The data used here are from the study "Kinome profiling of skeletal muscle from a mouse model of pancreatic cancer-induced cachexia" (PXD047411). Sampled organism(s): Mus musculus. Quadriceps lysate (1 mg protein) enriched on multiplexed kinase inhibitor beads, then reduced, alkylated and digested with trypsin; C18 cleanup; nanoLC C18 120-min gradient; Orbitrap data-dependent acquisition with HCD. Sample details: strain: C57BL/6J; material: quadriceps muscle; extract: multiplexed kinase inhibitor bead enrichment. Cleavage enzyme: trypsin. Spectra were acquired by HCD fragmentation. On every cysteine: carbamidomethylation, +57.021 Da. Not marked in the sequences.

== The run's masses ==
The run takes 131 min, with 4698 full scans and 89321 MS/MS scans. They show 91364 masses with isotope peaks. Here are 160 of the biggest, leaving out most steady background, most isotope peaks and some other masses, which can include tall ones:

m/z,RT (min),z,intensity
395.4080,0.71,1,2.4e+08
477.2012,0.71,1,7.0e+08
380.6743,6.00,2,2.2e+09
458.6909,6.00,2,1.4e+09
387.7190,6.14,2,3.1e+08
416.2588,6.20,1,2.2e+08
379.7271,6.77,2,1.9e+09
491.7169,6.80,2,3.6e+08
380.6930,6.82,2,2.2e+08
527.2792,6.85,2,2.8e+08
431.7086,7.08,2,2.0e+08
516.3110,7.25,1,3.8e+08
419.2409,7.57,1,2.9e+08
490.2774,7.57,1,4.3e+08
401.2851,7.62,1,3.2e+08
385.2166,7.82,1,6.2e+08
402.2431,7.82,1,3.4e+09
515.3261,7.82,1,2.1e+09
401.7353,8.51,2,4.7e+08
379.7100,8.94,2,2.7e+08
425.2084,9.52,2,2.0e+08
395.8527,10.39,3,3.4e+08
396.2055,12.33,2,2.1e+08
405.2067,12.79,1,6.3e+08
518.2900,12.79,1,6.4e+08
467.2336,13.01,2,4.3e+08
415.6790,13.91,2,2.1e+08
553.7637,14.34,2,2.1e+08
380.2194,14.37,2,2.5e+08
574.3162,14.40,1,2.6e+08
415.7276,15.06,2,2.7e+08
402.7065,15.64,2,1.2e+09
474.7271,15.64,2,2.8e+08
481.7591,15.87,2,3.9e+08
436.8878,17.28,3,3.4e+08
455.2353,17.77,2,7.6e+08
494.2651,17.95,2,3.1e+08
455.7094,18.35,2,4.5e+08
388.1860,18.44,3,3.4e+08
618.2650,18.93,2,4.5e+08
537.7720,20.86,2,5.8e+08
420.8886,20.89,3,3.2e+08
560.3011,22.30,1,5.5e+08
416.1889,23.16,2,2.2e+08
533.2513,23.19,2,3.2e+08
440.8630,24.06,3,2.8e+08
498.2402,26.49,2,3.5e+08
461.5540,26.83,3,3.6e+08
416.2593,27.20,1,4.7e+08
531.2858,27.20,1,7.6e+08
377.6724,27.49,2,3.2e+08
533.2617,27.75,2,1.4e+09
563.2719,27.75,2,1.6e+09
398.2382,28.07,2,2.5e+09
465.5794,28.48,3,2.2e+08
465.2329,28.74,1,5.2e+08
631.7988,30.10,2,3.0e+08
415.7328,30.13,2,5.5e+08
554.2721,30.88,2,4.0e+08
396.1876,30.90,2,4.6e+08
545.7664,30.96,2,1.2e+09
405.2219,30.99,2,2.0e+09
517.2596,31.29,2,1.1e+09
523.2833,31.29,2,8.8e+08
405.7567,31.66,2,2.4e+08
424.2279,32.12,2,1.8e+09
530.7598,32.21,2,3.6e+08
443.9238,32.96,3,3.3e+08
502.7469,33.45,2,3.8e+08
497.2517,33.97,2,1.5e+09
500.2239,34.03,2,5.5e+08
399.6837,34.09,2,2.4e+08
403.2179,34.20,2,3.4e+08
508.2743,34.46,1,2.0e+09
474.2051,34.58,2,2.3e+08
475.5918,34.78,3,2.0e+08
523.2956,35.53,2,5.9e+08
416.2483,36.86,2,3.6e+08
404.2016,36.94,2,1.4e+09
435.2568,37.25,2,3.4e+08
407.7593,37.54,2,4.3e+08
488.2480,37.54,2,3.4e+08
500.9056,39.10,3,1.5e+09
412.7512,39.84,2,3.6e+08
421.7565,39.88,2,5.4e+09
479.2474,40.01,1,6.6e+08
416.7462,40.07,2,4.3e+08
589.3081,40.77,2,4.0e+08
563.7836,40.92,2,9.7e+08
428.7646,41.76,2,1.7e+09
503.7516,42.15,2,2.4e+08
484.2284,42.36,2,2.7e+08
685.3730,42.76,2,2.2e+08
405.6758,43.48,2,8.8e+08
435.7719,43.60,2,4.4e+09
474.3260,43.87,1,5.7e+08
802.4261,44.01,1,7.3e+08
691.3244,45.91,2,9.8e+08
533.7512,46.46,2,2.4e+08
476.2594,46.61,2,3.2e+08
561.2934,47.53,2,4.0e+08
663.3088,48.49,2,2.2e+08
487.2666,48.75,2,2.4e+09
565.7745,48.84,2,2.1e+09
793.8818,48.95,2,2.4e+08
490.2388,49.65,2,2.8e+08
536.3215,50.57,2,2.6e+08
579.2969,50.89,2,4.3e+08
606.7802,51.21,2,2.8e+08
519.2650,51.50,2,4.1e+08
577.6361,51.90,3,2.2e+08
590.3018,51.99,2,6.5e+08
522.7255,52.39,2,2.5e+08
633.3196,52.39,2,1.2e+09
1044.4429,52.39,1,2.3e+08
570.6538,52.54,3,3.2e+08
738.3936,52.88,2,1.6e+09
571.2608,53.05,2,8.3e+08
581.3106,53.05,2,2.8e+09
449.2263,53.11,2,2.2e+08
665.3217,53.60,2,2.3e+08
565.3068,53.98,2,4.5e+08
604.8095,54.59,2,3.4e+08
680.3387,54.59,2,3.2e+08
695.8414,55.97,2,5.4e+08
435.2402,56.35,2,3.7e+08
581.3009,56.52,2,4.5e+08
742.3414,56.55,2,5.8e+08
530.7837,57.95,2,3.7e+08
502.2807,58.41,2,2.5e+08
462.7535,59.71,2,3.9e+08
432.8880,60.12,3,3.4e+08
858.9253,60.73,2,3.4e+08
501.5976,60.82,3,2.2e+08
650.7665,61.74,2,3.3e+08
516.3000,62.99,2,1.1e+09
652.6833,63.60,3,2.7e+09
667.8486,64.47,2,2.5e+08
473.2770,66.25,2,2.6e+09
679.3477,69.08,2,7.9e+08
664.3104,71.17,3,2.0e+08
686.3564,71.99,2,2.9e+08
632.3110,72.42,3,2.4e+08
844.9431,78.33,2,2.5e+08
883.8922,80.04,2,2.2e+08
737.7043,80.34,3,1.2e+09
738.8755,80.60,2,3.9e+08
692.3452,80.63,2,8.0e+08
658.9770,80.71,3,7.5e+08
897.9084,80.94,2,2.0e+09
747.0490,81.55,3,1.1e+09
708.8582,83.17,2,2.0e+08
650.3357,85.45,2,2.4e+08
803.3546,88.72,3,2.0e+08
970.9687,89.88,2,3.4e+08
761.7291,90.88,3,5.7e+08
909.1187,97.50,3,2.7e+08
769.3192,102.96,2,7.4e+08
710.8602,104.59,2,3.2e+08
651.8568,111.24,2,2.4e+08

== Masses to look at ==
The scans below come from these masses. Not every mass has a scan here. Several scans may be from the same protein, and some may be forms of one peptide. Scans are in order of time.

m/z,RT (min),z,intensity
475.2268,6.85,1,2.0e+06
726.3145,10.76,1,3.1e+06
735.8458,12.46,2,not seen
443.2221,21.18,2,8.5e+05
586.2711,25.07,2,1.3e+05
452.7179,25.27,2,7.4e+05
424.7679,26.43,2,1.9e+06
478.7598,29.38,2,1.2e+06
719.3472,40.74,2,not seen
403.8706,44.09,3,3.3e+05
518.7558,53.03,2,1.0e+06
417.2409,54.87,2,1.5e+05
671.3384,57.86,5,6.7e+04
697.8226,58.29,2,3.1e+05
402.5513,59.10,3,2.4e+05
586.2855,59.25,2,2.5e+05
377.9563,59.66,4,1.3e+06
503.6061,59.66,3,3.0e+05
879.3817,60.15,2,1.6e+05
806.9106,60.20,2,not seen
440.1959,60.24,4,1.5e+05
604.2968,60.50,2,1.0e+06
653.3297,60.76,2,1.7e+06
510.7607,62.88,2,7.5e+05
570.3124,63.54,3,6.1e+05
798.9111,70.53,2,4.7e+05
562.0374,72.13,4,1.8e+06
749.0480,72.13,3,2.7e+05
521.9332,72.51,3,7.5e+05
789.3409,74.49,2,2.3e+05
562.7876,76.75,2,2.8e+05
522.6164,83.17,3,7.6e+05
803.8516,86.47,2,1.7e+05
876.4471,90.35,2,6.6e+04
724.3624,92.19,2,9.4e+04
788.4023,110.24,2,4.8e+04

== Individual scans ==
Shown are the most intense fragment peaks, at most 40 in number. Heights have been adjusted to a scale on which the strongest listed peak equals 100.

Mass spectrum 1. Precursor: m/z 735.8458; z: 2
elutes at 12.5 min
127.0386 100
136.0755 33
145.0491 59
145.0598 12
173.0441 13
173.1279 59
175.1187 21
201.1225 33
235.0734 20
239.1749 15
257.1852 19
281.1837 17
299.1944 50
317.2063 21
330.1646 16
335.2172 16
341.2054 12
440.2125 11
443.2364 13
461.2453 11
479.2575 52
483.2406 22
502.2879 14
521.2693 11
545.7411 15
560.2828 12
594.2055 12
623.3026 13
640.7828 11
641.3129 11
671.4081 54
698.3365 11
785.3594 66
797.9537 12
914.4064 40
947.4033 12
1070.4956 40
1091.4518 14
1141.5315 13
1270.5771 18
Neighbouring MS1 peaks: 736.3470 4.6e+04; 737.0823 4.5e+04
Peptide call: TVEAGVESSQGGGHR
Reliability: confident
Protein: Ryanodine receptor 1 (Ryr1, E9PZQ0)
Peak assignments:
* 175.1187 = y1
* 483.2406 = y5
* 698.3365 = y7
* 785.3594 = y8
* 914.4064 = y9
* 1070.4956 = y11
* 1141.5315 = y12
* 1270.5771 = y13
* 201.1225 = b2
* 330.1646 = b3
* 440.2125 = b5-18
* 173.1279 = a2

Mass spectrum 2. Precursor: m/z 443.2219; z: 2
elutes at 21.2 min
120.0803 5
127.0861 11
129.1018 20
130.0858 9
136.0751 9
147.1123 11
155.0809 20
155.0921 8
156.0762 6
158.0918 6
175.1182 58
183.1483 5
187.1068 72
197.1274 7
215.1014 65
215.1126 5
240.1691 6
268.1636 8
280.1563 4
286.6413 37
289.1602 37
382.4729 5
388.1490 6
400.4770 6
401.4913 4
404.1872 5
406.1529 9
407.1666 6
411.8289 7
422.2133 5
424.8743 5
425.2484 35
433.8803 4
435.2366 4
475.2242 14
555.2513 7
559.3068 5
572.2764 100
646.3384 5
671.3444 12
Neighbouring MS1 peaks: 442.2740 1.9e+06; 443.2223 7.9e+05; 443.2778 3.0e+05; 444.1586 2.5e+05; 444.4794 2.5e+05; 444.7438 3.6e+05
Peptide call: DVVPADNR
Reliability: confident
Protein: Ryanodine receptor 1 (Ryr1, E9PZQ0)
Peak assignments:
* 175.1182 = y1
* 289.1602 = y2
* 404.1872 = y3
* 475.2242 = y4
* 572.2764 = y5
* 286.6413 = y5(2+)
* 671.3444 = y6
* 215.1014 = b2
* 158.0918 = y1-17
* 555.2513 = y5-17
* 187.1068 = a2
* 197.1274 = internal VP
* 268.1636 = internal VPA

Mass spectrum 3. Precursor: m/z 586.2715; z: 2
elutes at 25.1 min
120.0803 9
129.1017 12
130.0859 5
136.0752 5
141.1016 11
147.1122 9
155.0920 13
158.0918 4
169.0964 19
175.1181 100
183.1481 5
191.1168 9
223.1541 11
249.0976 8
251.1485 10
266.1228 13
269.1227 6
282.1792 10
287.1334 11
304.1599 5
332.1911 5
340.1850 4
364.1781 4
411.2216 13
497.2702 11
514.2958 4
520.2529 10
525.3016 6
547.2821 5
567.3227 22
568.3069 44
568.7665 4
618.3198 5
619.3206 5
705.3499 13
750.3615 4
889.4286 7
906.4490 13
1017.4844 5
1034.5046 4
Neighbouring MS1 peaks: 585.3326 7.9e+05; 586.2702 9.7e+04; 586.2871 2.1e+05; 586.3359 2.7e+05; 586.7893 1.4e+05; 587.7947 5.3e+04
Peptide call: AFTM(+15.99)SAAETAR
Reliability: probable
Protein: Ryanodine receptor 1 (Ryr1, E9PZQ0)
Peak assignments:
* 175.1181 = y1
* 547.2821 = y5
* 618.3198 = y6
* 705.3499 = y7
* 158.0918 = y1-17
* 191.1168 = a2
* 120.0803 = imm(F)

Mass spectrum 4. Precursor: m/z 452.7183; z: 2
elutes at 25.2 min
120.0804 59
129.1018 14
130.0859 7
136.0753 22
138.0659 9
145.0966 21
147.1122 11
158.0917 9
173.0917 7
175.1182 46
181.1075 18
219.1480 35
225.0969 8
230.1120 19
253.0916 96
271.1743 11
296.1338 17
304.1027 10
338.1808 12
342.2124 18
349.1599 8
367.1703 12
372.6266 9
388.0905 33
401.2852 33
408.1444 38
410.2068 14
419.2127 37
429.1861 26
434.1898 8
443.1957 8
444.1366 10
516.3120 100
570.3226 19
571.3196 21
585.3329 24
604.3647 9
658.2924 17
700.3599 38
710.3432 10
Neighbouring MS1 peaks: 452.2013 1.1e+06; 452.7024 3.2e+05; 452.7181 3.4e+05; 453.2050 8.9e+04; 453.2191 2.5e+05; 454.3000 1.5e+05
Peptide call: VFYQHPN
Reliability: possible
Protein: Ryanodine receptor 1 (Ryr1, E9PZQ0) (or a close relative), if the peptide is right
Peak assignments:
* 230.1120 = y2
* 367.1703 = y3
* 658.2924 = y5
* 410.2068 = b3
* 349.1599 = y3-18
* 219.1480 = a2
* 120.0804 = imm(F)
* 136.0753 = imm(Y)

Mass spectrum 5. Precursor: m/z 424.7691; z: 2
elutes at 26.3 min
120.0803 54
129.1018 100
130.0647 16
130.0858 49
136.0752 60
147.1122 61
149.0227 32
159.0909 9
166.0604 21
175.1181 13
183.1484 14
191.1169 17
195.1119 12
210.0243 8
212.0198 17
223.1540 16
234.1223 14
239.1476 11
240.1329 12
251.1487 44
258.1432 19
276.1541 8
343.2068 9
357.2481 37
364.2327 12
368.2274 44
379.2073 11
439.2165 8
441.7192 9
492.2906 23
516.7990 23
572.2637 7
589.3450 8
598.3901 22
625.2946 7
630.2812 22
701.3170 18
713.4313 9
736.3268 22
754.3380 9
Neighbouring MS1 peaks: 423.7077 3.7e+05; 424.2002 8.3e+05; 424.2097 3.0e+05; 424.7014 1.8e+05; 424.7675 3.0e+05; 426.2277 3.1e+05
Peptide call: LHLQPIK
Reliability: confident
Protein: Ryanodine receptor 1 (Ryr1, E9PZQ0)
Peak assignments:
* 147.1122 = y1
* 357.2481 = y3
* 598.3901 = y5
* 368.2274 = y6(2+)
* 251.1487 = b2
* 364.2327 = b3
* 492.2906 = b4
* 589.3450 = b5
* 129.1018 = y1-18
* 130.0858 = y1-17
* 343.2068 = b6-17(2+)
* 223.1540 = a2
* 379.2073 = internal HLQ

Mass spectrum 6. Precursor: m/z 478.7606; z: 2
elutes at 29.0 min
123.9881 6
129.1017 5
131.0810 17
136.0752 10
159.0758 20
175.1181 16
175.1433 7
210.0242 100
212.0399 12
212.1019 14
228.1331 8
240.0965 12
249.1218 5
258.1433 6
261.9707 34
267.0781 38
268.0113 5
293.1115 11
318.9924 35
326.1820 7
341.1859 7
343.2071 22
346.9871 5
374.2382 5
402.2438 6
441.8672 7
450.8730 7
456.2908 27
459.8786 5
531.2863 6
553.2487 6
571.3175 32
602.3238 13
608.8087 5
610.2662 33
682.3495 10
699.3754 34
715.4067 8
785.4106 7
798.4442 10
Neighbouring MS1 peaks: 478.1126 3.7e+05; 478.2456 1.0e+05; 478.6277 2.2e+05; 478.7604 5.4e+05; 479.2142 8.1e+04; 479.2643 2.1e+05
Peptide call: SAVQDIPAR
Reliability: confident
Protein: Ryanodine receptor 1 (Ryr1, E9PZQ0)
Peak assignments:
* 175.1181 = y1
* 343.2071 = y3
* 456.2908 = y4
* 571.3175 = y5
* 699.3754 = y6
* 798.4442 = y7
* 159.0758 = b2
* 258.1433 = b3
* 326.1820 = y3-17
* 682.3495 = y6-17
* 341.1859 = y6-18(2+)
* 131.0810 = a2

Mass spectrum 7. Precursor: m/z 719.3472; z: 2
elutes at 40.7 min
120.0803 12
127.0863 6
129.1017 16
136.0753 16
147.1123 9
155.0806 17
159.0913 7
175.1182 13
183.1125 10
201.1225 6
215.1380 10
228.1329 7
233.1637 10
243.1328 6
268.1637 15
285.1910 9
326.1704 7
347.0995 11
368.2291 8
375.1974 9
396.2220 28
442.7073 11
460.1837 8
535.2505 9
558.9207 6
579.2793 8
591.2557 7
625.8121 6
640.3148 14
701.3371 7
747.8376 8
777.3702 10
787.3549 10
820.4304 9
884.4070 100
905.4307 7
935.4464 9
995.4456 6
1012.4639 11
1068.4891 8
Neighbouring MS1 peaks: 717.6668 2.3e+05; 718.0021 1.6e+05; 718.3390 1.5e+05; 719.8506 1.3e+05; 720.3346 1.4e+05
Peptide call: ASPGLQPPAEDEAR
Reliability: probable
Protein: Ryanodine receptor 1 (Ryr1, E9PZQ0)
Peak assignments:
* 175.1182 = y1
* 375.1974 = y3
* 787.3549 = y7
* 884.4070 = y8
* 442.7073 = y8(2+)
* 1012.4639 = y9
* 640.3148 = y12(2+)
* 995.4456 = y9-17
* 228.1329 = a3
* 268.1637 = internal PGL
* 396.2220 = internal PGLQ

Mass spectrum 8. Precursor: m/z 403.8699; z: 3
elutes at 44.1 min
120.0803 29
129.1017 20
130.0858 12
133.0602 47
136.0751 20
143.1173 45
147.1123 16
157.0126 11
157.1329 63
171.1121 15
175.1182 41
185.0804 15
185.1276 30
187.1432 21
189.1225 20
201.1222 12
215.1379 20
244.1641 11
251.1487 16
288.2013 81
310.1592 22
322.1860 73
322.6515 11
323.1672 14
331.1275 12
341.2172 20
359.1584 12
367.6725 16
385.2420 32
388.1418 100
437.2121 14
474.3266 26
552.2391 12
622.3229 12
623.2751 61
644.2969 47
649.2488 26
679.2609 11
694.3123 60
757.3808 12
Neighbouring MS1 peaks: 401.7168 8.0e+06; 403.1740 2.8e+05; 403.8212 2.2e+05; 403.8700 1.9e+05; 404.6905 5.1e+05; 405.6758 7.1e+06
Peptide call: MALHIPEENR
Reliability: possible
Protein: Ryanodine receptor 1 (Ryr1, E9PZQ0) (or a close relative), if the peptide is right
Peak assignments:
* 175.1182 = y1
* 644.2969 = y5
* 322.6515 = y5(2+)
* 757.3808 = y6

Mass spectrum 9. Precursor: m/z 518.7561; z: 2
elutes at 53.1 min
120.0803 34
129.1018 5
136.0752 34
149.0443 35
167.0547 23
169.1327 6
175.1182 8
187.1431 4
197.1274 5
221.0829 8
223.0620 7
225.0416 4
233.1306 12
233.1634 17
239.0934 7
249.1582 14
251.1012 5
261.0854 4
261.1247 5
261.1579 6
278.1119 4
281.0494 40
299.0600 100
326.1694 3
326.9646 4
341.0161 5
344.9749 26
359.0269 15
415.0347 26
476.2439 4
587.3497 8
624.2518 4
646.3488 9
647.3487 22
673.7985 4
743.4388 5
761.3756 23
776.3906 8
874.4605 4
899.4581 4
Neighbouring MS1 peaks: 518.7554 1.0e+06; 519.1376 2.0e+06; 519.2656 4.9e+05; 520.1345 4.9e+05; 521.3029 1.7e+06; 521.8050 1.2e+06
Peptide call: M(+15.99)IEPEVFR
Reliability: probable
Protein: Ryanodine receptor 1 (Ryr1, E9PZQ0)
Peak assignments:
* 175.1182 = y1
* 647.3487 = y5
* 776.3906 = y6
* 261.1247 = b2
* 197.1274 = b2-64
* 326.1694 = b3-64
* 233.1306 = a2
* 120.0803 = imm(F)

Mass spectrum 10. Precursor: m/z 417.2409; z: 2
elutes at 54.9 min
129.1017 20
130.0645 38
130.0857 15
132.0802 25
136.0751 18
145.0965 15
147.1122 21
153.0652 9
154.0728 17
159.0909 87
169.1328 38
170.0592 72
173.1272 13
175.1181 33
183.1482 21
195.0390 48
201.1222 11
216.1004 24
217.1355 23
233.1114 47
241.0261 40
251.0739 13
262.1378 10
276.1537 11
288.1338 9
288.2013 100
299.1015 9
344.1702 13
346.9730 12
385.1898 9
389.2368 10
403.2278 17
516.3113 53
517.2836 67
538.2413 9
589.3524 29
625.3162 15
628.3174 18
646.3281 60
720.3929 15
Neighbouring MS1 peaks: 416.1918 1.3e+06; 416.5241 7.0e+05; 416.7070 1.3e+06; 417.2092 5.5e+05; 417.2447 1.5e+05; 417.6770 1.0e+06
Peptide call: LMSLLEK
Reliability: probable
Protein: Ryanodine receptor 1 (Ryr1, E9PZQ0)
Peak assignments:
* 147.1122 = y1
* 276.1537 = y2
* 389.2368 = y3
* 589.3524 = y5
* 720.3929 = y6
* 129.1017 = y1-18
* 130.0857 = y1-17
* 217.1355 = a2

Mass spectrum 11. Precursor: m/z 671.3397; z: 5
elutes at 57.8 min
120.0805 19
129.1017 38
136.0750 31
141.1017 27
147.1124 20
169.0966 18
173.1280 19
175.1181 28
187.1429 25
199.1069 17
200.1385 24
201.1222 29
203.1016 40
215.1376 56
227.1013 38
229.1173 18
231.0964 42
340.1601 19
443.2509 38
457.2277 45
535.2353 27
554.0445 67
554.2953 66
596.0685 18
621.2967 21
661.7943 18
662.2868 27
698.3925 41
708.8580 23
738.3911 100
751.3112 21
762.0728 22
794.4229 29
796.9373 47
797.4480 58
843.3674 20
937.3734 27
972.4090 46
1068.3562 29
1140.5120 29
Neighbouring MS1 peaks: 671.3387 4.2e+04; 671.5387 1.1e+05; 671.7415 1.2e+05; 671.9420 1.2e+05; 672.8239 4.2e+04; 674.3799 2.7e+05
Peptide call: TEEKPEEEPAPEEHKPQSLQELVSHTVVR
Reliability: probable
Protein: Ryanodine receptor 1 (Ryr1, E9PZQ0)
Peak assignments:
* 175.1181 = y1
* 698.3925 = y6
* 796.9373 = y14(2+)
* 738.3911 = y19(3+)
* 762.0728 = y20(3+)
* 794.4229 = y21(3+)
* 231.0964 = b2
* 843.3674 = b7
* 972.4090 = b8
* 535.2353 = b9(2+)
* 1140.5120 = b10
* 203.1016 = a2
* 621.2967 = internal PEEHK

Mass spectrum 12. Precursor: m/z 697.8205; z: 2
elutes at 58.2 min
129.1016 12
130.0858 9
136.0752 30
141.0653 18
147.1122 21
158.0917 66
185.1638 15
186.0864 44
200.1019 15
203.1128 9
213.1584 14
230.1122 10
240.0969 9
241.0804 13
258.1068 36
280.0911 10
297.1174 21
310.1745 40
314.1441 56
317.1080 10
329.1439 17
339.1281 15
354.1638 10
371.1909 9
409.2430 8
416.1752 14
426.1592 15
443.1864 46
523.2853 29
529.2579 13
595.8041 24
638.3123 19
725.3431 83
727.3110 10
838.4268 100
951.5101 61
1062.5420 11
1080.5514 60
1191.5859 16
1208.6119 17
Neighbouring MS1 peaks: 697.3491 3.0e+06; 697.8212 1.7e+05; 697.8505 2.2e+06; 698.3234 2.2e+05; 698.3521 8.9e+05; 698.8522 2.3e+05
Peptide call: LVYYEGGPVCTH
Reliability: unlikely
Protein: Ryanodine receptor 1 (Ryr1, E9PZQ0), if the peptide is right
Peak assignments:
* 727.3110 = y7
* 213.1584 = b2
* 725.3431 = b6
* 185.1638 = a2
* 136.0752 = imm(Y)

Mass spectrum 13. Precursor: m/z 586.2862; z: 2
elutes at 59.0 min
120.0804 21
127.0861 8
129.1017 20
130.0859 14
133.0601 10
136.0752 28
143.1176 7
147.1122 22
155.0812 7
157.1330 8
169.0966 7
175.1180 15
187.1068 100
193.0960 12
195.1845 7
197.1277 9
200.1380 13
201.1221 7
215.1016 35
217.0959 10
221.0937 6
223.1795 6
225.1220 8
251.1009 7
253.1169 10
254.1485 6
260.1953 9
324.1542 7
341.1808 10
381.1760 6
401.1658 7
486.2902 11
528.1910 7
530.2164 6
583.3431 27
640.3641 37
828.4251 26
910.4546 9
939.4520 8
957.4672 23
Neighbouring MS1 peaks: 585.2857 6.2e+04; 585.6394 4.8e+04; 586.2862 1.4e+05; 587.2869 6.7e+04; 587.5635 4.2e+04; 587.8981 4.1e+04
Peptide call: DVEGMGPPEIK
Reliability: confident
Protein: Ryanodine receptor 1 (Ryr1, E9PZQ0)
Peak assignments:
* 147.1122 = y1
* 260.1953 = y2
* 486.2902 = y4
* 583.3431 = y5
* 640.3641 = y6
* 828.4251 = y8
* 957.4672 = y9
* 215.1016 = b2
* 401.1658 = b4
* 129.1017 = y1-18
* 130.0859 = y1-17
* 939.4520 = y9-18
* 187.1068 = a2
* 127.0861 = internal GP-28
* 155.0812 = internal GP
* 324.1542 = internal PPE
* 381.1760 = internal GPPE

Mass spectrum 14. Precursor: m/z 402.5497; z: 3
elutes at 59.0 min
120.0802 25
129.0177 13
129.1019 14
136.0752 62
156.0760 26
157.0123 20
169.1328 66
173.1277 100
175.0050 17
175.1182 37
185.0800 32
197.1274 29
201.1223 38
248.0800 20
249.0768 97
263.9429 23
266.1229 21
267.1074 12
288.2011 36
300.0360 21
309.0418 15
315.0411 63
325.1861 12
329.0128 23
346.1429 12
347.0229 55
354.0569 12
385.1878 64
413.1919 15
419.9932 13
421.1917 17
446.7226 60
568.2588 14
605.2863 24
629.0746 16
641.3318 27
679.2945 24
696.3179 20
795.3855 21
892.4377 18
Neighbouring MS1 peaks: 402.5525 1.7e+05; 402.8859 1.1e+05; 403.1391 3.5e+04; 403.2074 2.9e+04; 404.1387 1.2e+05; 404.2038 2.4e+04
Peptide call: LSLPVQFHQH
Reliability: confident
Protein: Ryanodine receptor 1 (Ryr1, E9PZQ0)
Peak assignments:
* 156.0760 = y1
* 421.1917 = y3
* 568.2588 = y4
* 696.3179 = y5
* 795.3855 = y6
* 892.4377 = y7
* 446.7226 = y7(2+)
* 201.1223 = b2
* 266.1229 = y2-18
* 267.1074 = y2-17
* 679.2945 = y5-17
* 173.1277 = a2
* 325.1861 = internal PVQ
* 413.1919 = internal QFH
* 120.0802 = imm(F)

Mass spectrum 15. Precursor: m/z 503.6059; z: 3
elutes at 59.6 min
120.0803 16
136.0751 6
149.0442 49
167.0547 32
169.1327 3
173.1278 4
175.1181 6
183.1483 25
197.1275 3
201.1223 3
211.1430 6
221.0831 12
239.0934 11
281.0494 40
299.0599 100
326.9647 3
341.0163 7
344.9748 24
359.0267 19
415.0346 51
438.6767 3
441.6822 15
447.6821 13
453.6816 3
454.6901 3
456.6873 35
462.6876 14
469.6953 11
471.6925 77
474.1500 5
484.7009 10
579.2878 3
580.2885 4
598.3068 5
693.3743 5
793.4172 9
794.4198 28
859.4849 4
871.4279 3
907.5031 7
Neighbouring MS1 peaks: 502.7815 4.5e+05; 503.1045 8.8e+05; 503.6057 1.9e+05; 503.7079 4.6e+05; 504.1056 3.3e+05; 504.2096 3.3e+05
Against scan 14, the neutral mass is about 303.17 Da heavier. The peaks in common include that scan's b2. Shifted by that mass, divided by the ion's charge: that scan's y4 to 871.4279 (y6 here), y7(2+) to 598.3068 (y9(2+) here).
Peptide call: LSLPVQFHQHFR
Reliability: probable
Protein: Ryanodine receptor 1 (Ryr1, E9PZQ0)
Peak assignments:
* 175.1181 = y1
* 871.4279 = y6
* 598.3068 = y9(2+)
* 201.1223 = b2
* 173.1278 = a2
* 120.0803 = imm(F)

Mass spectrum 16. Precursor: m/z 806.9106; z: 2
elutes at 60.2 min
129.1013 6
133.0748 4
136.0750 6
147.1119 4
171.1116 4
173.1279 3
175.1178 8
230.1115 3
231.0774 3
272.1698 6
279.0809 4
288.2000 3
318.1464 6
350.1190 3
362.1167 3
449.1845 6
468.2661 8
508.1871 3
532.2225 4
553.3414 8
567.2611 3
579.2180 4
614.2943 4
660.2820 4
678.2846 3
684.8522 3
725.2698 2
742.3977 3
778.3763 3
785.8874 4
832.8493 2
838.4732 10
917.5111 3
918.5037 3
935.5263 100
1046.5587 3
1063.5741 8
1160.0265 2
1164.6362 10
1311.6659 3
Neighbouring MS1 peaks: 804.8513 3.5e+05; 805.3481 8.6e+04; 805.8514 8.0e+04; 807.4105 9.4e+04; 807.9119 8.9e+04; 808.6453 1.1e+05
Peptide call: VAM(+15.99)MTQPPSTPALPR
Reliability: possible
Competing matches: VAMM(+15.99)TQPPSTPALPR (possible)
The fragments leave the site open.
Protein: Ryanodine receptor 1 (Ryr1, E9PZQ0)
Peak assignments, assuming the first:
* 175.1178 = y1
* 272.1698 = y2
* 553.3414 = y5
* 838.4732 = y8
* 935.5263 = y9
* 468.2661 = y9(2+)
* 1063.5741 = y10
* 1164.6362 = y11
* 171.1116 = b2
* 318.1464 = b3
* 449.1845 = b4
* 678.2846 = b6
* 917.5111 = y9-18
* 918.5037 = y9-17
* 1046.5587 = y10-17
* 532.2225 = b5-18
* 614.2943 = b6-64
* 660.2820 = b6-18
* 230.1115 = internal TQ
* 279.0809 = internal M(+15.99)M
* 350.1190 = internal AM(+15.99)M
* 508.1871 = internal M(+15.99)MTQ

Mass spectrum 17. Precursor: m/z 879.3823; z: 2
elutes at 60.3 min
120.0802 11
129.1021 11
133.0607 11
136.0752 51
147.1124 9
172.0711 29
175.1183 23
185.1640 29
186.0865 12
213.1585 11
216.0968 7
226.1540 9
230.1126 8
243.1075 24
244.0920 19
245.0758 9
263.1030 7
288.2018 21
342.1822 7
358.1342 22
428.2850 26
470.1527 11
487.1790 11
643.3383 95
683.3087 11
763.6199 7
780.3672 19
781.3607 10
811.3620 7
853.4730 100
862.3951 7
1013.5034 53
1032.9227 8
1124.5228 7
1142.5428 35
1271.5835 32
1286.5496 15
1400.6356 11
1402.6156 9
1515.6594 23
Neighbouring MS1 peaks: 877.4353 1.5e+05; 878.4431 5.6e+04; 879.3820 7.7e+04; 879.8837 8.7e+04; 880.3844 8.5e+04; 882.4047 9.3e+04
Peptide call: NGADEEECPLPEEIR
Reliability: confident
Protein: Ryanodine receptor 1 (Ryr1, E9PZQ0)
Peak assignments:
* 175.1183 = y1
* 288.2018 = y2
* 643.3383 = y5
* 853.4730 = y7
* 1013.5034 = y8
* 1142.5428 = y9
* 1271.5835 = y10
* 1400.6356 = y11
* 1515.6594 = y12
* 172.0711 = b2
* 243.1075 = b3
* 358.1342 = b4
* 487.1790 = b5
* 470.1527 = b5-17
* 244.0920 = internal GAD
* 245.0758 = internal DE

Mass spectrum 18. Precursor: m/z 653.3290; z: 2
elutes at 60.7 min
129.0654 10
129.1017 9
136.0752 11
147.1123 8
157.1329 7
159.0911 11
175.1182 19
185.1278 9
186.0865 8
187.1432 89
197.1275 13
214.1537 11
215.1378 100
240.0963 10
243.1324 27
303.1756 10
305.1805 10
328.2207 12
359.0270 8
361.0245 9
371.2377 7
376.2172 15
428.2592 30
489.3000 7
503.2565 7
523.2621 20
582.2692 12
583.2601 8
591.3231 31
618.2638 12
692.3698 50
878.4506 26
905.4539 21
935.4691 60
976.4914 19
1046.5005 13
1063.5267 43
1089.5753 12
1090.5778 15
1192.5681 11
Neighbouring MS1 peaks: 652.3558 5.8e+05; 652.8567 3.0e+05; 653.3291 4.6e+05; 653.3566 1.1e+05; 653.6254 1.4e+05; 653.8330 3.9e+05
Peptide call: IEQGWTYGPVR
Reliability: confident
Protein: Ryanodine receptor 1 (Ryr1, E9PZQ0)
Peak assignments:
* 175.1182 = y1
* 371.2377 = y3
* 428.2592 = y4
* 591.3231 = y5
* 692.3698 = y6
* 878.4506 = y7
* 935.4691 = y8
* 1063.5267 = y9
* 1192.5681 = y10
* 243.1324 = b2
* 1046.5005 = y9-17
* 523.2621 = y9-18(2+)
* 215.1378 = a2
* 186.0865 = internal QG
* 197.1275 = internal PV
* 136.0752 = imm(Y)
* 159.0911 = imm(W)
Likely also present: TLLASEEAIAASK, charge 2, m/z 652.36; its peaks: y1 147.1123, y3 305.1805, b3 328.2207, y4 376.2172, y5 489.3000, y9 905.4539, y10 976.4914, y11 1089.5753

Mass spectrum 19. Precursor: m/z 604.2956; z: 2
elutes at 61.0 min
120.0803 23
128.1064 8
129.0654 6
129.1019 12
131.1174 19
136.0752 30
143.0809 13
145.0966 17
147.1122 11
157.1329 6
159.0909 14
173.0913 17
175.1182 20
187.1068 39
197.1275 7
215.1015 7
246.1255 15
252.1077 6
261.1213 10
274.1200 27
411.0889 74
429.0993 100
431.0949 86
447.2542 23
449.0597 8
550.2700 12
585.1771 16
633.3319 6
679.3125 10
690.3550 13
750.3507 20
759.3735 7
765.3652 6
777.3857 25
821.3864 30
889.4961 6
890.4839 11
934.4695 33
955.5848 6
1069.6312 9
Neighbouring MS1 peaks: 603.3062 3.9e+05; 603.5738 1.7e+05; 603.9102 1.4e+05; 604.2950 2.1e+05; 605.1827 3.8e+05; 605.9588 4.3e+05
Peptide call: LCLAAEGFGNR
Reliability: confident
Protein: Ryanodine receptor 1 (Ryr1, E9PZQ0) (or a close relative)
Peak assignments:
* 175.1182 = y1
* 550.2700 = y5
* 679.3125 = y6
* 750.3507 = y7
* 821.3864 = y8
* 934.4695 = y9
* 274.1200 = b2
* 246.1255 = a2
* 120.0803 = imm(F)

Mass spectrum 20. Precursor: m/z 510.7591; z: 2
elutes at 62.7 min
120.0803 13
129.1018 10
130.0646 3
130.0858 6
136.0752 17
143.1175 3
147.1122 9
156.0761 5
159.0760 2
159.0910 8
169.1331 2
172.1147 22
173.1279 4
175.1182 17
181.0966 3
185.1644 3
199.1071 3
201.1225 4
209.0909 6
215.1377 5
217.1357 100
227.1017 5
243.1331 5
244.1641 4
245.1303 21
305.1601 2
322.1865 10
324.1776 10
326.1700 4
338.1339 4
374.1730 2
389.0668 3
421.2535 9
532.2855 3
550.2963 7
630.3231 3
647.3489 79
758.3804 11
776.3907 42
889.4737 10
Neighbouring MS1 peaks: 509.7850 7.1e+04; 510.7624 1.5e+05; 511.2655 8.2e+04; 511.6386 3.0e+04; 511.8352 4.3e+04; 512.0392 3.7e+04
Compared with scan 9, the neutral mass is about 15.99 Da lighter. Shared peaks include that scan's y1, y5 and y6. Shifted by that mass: scan 9's b2 to 245.1303.
Peptide call: MIEPEVFR
Reliability: confident
Protein: Ryanodine receptor 1 (Ryr1, E9PZQ0)
Peak assignments:
* 175.1182 = y1
* 322.1865 = y2
* 421.2535 = y3
* 550.2963 = y4
* 647.3489 = y5
* 324.1776 = y5(2+)
* 776.3907 = y6
* 889.4737 = y7
* 245.1303 = b2
* 374.1730 = b3
* 305.1601 = y2-17
* 532.2855 = y4-18
* 630.3231 = y5-17
* 758.3804 = y6-18
* 217.1357 = a2
* 199.1071 = internal EP-28
* 209.0909 = internal EP-18
* 215.1377 = internal IE-28
* 227.1017 = internal EP
* 243.1331 = internal IE
* 326.1700 = internal PEV
* 120.0803 = imm(F)

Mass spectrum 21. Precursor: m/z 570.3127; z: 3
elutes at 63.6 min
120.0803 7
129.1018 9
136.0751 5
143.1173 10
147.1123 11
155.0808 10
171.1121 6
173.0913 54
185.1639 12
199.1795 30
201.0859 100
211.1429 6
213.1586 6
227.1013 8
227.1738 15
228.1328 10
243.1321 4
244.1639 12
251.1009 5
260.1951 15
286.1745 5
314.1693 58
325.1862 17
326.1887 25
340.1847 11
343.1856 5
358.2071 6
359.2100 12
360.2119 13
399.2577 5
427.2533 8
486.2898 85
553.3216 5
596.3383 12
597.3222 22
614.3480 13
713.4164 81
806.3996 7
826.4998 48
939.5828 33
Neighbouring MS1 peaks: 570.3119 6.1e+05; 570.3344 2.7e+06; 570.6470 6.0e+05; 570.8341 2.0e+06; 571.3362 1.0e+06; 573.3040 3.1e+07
Peptide call: no reliable match

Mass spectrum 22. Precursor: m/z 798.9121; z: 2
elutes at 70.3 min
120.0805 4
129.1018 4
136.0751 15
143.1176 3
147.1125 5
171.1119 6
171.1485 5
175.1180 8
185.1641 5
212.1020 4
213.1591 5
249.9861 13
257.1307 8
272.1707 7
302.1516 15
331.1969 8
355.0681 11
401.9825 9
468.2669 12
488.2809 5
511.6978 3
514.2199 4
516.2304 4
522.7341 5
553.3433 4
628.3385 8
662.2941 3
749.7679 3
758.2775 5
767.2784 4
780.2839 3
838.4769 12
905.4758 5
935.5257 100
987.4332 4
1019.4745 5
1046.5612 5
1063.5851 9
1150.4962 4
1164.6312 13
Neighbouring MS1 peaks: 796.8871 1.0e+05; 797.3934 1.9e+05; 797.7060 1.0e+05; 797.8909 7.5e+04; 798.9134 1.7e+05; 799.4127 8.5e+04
Peptide call: VAMMTQPPSTPALPR
Reliability: confident
Protein: Ryanodine receptor 1 (Ryr1, E9PZQ0)
Peak assignments:
* 175.1180 = y1
* 272.1707 = y2
* 553.3433 = y5
* 838.4769 = y8
* 935.5257 = y9
* 468.2669 = y9(2+)
* 1063.5851 = y10
* 1164.6312 = y11
* 171.1119 = b2
* 302.1516 = b3
* 662.2941 = b6
* 1046.5612 = y10-17
* 516.2304 = b5-18
* 143.1176 = a2

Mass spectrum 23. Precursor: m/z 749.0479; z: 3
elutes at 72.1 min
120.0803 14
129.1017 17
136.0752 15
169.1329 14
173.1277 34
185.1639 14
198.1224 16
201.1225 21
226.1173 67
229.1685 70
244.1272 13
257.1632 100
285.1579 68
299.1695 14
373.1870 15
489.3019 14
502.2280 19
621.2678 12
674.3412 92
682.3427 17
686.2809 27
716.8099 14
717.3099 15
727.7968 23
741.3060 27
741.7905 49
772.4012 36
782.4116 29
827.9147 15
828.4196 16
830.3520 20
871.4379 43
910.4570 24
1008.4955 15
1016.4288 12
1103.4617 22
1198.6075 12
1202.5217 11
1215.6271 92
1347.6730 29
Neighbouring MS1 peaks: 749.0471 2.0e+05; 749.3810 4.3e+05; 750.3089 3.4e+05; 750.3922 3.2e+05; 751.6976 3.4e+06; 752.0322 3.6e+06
Peptide call: SLPQFEPVPLEHPHYEVAR
Reliability: probable
Protein: Ryanodine receptor 1 (Ryr1, E9PZQ0)
Peak assignments:
* 871.4379 = y7
* 1008.4955 = y8
* 1347.6730 = y11
* 674.3412 = y11(2+)
* 772.4012 = y13(2+)
* 910.4570 = y15(2+)
* 682.3427 = y17(3+)
* 201.1225 = b2
* 827.9147 = y14-18(2+)
* 173.1277 = a2
* 373.1870 = internal PQF
* 502.2280 = internal PQFE
* 120.0803 = imm(F)
* 136.0752 = imm(Y)
* 828.4196 = y14-18(2+) M+1

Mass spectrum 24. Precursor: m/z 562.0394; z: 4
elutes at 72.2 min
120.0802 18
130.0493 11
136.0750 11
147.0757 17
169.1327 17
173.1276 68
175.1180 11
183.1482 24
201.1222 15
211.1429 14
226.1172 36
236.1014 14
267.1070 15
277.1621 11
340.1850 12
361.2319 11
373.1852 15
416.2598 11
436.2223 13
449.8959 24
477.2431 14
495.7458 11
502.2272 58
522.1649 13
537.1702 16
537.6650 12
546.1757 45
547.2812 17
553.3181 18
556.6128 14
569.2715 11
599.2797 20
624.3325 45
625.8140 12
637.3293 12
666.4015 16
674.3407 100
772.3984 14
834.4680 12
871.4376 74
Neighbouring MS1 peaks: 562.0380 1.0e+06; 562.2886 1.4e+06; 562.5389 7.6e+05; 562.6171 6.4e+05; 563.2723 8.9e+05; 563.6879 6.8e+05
The same neutral mass as scan 23, in a different charge state and at about the same time. Recurring here: scan 23's b2, y7, y11(2+) and y13(2+).
Peptide call: SLPQFEPVPLEHPHYEVAR
Reliability: probable
Protein: Ryanodine receptor 1 (Ryr1, E9PZQ0)
Peak assignments:
* 175.1180 = y1
* 637.3293 = y5
* 871.4376 = y7
* 436.2223 = y7(2+)
* 569.2715 = y9(2+)
* 625.8140 = y10(2+)
* 674.3407 = y11(2+)
* 449.8959 = y11(3+)
* 772.3984 = y13(2+)
* 201.1222 = b2
* 495.7458 = y8-18(2+)
* 173.1276 = a2
* 183.1482 = internal LP-28
* 211.1429 = internal LP
* 226.1172 = internal PQ
* 267.1070 = internal EH
* 340.1850 = internal PLE
* 373.1852 = internal PQF
* 477.2431 = internal PLEH
* 502.2272 = internal PQFE
* 599.2797 = internal PQFEP
* 120.0802 = imm(F)
* 136.0750 = imm(Y)

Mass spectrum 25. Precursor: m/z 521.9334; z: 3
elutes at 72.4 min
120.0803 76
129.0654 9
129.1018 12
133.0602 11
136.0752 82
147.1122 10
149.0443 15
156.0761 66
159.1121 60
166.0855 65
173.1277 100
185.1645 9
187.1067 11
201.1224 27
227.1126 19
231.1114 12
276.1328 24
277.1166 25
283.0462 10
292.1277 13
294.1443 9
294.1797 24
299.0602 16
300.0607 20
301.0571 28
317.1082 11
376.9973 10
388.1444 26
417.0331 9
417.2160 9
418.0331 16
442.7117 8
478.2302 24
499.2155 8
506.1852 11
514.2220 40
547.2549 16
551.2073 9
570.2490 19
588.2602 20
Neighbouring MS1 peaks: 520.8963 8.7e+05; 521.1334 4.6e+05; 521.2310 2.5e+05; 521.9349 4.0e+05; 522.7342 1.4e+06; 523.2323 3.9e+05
Peptide call: QELVNFHQDLLAH
Reliability: possible
Protein: Ryanodine receptor 1 (Ryr1, E9PZQ0), if the peptide is right
Peak assignments:
* 156.0761 = y1
* 227.1126 = y2
* 417.2160 = y7(2+)
* 547.2549 = b9-18(2+)
* 120.0803 = imm(F)

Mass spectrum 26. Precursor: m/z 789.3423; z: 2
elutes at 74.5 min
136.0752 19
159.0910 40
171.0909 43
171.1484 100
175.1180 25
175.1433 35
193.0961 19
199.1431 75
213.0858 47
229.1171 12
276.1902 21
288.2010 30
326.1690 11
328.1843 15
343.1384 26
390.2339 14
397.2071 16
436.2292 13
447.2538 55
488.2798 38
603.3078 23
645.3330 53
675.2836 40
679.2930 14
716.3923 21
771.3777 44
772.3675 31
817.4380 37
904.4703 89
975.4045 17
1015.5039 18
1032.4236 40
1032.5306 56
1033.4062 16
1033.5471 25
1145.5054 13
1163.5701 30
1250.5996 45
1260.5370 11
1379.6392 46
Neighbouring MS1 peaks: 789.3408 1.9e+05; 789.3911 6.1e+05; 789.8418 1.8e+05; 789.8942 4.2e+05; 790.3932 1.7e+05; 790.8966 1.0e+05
Peptide call: GYPDIGWNPCGGER
Reliability: confident
Protein: Ryanodine receptor 1 (Ryr1, E9PZQ0)
Peak assignments:
* 175.1180 = y1
* 675.2836 = y6
* 975.4045 = y8
* 1032.4236 = y9
* 1145.5054 = y10
* 1260.5370 = y11
* 679.2930 = y12(2+)
* 193.0961 = a2
* 136.0752 = imm(Y)
* 159.0910 = imm(W)
Likely also present: VVESMQSTLDAEIR, charge 2, m/z 789.39; its peaks: b2 199.1431, y2 288.2010, b3 328.1843, y4 488.2798, y5 603.3078, y6 716.3923, y7 817.4380, y8 904.4703, y9 1032.5306, y10 1163.5701, y11 1250.5996, y12 1379.6392

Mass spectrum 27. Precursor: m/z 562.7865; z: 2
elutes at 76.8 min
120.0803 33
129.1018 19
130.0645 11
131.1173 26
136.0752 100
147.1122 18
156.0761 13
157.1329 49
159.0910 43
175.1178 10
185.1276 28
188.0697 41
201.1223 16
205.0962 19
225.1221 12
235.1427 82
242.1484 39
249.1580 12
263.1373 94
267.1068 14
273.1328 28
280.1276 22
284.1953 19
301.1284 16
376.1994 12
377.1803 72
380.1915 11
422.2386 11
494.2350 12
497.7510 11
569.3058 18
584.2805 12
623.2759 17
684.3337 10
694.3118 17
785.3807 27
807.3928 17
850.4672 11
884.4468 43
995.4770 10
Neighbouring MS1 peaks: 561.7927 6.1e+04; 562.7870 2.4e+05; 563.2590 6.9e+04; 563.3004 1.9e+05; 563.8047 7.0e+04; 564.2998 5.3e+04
Peptide call: LAENIHELW
Reliability: likely
Protein: Ryanodine receptor 1 (Ryr1, E9PZQ0) (or a close relative), if the peptide is right
Peak assignments:
* 205.0962 = y1
* 584.2805 = y4
* 185.1276 = b2
* 807.3928 = b7
* 157.1329 = a2
* 159.0910 = imm(W)

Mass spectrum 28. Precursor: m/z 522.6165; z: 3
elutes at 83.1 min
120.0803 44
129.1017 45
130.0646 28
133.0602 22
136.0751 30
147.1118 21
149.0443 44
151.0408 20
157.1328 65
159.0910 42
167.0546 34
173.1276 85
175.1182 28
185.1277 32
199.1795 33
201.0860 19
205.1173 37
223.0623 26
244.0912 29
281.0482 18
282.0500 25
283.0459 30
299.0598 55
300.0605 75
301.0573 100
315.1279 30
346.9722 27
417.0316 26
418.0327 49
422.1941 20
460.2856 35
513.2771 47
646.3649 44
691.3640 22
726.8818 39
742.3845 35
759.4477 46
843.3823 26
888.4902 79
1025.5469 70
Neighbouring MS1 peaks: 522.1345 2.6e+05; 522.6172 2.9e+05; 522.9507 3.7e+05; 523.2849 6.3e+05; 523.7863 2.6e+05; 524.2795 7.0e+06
Peptide call: LAENIHELWALTR
Reliability: confident
Protein: Ryanodine receptor 1 (Ryr1, E9PZQ0)
Peak assignments:
* 175.1182 = y1
* 460.2856 = y4
* 646.3649 = y5
* 759.4477 = y6
* 888.4902 = y7
* 1025.5469 = y8
* 513.2771 = y8(2+)
* 691.3640 = y11(2+)
* 726.8818 = y12(2+)
* 185.1277 = b2
* 157.1328 = a2
* 315.1279 = internal AEN
* 159.0910 = imm(W)

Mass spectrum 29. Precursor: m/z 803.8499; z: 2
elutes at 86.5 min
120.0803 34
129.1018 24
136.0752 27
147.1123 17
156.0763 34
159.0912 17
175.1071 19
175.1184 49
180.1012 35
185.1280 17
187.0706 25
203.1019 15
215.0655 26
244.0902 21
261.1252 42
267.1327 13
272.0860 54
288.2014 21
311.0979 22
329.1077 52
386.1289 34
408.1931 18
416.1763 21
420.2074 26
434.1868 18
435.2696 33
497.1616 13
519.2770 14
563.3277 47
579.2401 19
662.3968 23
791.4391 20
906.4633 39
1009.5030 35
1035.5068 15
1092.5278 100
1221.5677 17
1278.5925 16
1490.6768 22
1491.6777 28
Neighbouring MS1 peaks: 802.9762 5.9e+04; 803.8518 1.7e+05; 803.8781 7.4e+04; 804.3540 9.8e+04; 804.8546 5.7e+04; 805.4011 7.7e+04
Peptide call: (+42.01)-GDGGGEGEDEVQFLR
Reliability: confident
Protein: Ryanodine receptor 1 (Ryr1, E9PZQ0)
Peak assignments:
* 175.1184 = y1
* 288.2014 = y2
* 435.2696 = y3
* 563.3277 = y4
* 662.3968 = y5
* 791.4391 = y6
* 906.4633 = y7
* 1035.5068 = y8
* 1092.5278 = y9
* 1221.5677 = y10
* 1278.5925 = y11
* 215.0655 = b2
* 272.0860 = b3
* 329.1077 = b4
* 386.1289 = b5
* 311.0979 = b4-18
* 497.1616 = b6-18
* 187.0706 = a2
* 244.0902 = a3
* 120.0803 = imm(F)

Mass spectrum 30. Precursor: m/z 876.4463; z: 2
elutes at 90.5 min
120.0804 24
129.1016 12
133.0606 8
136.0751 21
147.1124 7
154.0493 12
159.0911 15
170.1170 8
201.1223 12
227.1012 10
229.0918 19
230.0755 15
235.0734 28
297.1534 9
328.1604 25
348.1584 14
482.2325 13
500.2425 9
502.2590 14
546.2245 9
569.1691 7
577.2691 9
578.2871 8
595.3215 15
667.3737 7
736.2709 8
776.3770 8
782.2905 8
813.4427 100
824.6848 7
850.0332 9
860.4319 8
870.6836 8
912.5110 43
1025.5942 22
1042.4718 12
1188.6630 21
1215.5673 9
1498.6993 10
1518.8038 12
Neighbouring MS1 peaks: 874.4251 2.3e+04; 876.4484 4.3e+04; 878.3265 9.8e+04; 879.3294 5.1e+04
Peptide call: SM(+15.99)LSEYIVPLTPETR
Reliability: confident
Protein: Ryanodine receptor 1 (Ryr1, E9PZQ0)
Peak assignments:
* 502.2590 = y4
* 813.4427 = y7
* 912.5110 = y8
* 1025.5942 = y9
* 1188.6630 = y10
* 235.0734 = b2
* 348.1584 = b3
* 546.2245 = b5-18
* 776.3770 = b7-64
* 201.1223 = internal LS
* 227.1012 = internal PE
* 136.0751 = imm(Y)

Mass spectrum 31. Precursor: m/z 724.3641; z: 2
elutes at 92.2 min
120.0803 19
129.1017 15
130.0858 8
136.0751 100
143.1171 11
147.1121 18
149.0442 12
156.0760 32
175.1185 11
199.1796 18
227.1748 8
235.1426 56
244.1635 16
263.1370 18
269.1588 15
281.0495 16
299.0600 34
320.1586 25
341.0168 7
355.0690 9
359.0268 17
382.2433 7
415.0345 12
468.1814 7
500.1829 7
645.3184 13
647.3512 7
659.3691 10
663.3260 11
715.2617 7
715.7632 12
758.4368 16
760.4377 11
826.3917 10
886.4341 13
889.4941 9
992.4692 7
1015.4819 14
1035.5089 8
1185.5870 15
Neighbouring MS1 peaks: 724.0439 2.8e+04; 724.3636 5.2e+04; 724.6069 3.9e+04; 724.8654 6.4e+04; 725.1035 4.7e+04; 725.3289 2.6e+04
Peptide call: VYGIENQDFLLH
Reliability: confident
Protein: Ryanodine receptor 1 (Ryr1, E9PZQ0)
Peak assignments:
* 156.0760 = y1
* 269.1588 = y2
* 382.2433 = y3
* 886.4341 = y7
* 1015.4819 = y8
* 1185.5870 = y10
* 263.1370 = b2
* 320.1586 = b3
* 235.1426 = a2
* 199.1796 = internal LL-28
* 227.1748 = internal LL
* 120.0803 = imm(F)
* 136.0751 = imm(Y)

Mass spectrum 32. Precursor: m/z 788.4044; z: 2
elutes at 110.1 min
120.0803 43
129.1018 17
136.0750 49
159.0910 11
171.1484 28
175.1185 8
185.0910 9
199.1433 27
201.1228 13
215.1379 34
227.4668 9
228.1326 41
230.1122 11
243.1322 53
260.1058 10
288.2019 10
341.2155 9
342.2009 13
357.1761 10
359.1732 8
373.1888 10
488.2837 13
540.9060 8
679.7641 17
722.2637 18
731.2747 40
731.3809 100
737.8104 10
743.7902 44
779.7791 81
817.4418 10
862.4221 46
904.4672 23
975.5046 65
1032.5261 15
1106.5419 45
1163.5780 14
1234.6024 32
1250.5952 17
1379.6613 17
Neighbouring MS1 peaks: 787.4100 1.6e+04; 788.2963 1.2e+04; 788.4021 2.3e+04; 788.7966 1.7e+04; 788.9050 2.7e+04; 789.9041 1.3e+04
Peptide call: LEVQMLMPVSWSR
Reliability: confident
Protein: Ryanodine receptor 1 (Ryr1, E9PZQ0)
Peak assignments:
* 175.1185 = y1
* 731.3809 = y6
* 862.4221 = y7
* 975.5046 = y8
* 1106.5419 = y9
* 1234.6024 = y10
* 243.1322 = b2
* 342.2009 = b3
* 215.1379 = a2
* 357.1761 = internal EVQ
* 359.1732 = internal VQM
* 373.1888 = internal QML
* 159.0910 = imm(W)
Likely also present: VVESMQSTLDAEIR, charge 2, m/z 789.39; its peaks: b2 199.1433, y2 288.2019, y4 488.2837, y7 817.4418, y8 904.4672, y9 1032.5261, y11 1250.5952

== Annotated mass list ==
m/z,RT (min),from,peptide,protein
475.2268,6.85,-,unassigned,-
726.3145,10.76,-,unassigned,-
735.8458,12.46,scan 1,TVEAGVESSQGGGHR,Ryr1
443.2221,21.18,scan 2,DVVPADNR,Ryr1
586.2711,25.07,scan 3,AFTM(+15.99)SAAETAR,Ryr1
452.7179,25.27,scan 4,VFYQHPN (uncertain),"Ryr1 (or a close relative), if the peptide is right"
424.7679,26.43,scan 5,LHLQPIK,Ryr1
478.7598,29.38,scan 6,SAVQDIPAR,Ryr1
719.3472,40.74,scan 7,ASPGLQPPAEDEAR,Ryr1
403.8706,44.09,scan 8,MALHIPEENR (only a guess),"Ryr1 (or a close relative), if the peptide is right"
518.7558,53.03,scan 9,M(+15.99)IEPEVFR,Ryr1
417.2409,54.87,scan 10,LMSLLEK,Ryr1
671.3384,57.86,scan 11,TEEKPEEEPAPEEHKPQSLQELVSHTVVR,Ryr1
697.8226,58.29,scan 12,LVYYEGGPVCTH (only a guess),"Ryr1, if the peptide is right"
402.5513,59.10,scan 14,LSLPVQFHQH,Ryr1
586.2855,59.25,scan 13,DVEGMGPPEIK,Ryr1
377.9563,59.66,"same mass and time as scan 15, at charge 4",LSLPVQFHQHFR,Ryr1
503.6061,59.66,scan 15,LSLPVQFHQHFR,Ryr1
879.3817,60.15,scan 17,NGADEEECPLPEEIR,Ryr1
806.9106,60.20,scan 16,VAM(+15.99)MTQPPSTPALPR (site uncertain),Ryr1
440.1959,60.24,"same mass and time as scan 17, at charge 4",NGADEEECPLPEEIR,Ryr1
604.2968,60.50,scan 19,LCLAAEGFGNR,Ryr1 (or a close relative)
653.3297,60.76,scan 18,IEQGWTYGPVR,Ryr1
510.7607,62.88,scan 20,MIEPEVFR,Ryr1
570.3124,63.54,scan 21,unassigned,-
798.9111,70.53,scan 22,VAMMTQPPSTPALPR,Ryr1
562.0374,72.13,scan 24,SLPQFEPVPLEHPHYEVAR,Ryr1
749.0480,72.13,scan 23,SLPQFEPVPLEHPHYEVAR,Ryr1
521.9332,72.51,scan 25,QELVNFHQDLLAH (only a guess),"Ryr1, if the peptide is right"
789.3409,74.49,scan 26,GYPDIGWNPCGGER,Ryr1
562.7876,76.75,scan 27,LAENIHELW (uncertain),"Ryr1 (or a close relative), if the peptide is right"
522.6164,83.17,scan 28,LAENIHELWALTR,Ryr1
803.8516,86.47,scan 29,(+42.01)-GDGGGEGEDEVQFLR,Ryr1
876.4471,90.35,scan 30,SM(+15.99)LSEYIVPLTPETR,Ryr1
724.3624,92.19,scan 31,VYGIENQDFLLH,Ryr1
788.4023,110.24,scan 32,LEVQMLMPVSWSR,Ryr1

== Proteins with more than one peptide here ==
- Scans 1, 2, 3, 5, 6, 7, 9, 10, 11, 13, 14, 15, 16, 17, 18, 19, 20, 22, 23, 24, 26, 28, 29, 30, 31 and 32: 23 peptides of Ryanodine receptor 1 (Ryr1, E9PZQ0). These scans cover residues 2-16, 36-46, 86-100, 331-341, 822-828, 875-898, 1009-1017, 1242-1260, 1292-1303, 1312-1325, 1397-1411, 1415-1422, 1596-1608, 1730-1744, 1867-1874, 1984-1994, 2015-2029, 2064-2070, 2077-2105, 2318-2331 and 2510-2521 of its 5035 residues. 1 of the peptides could also come from a close relative. Scans 4, 8, 12, 25 and 27 may belong here too.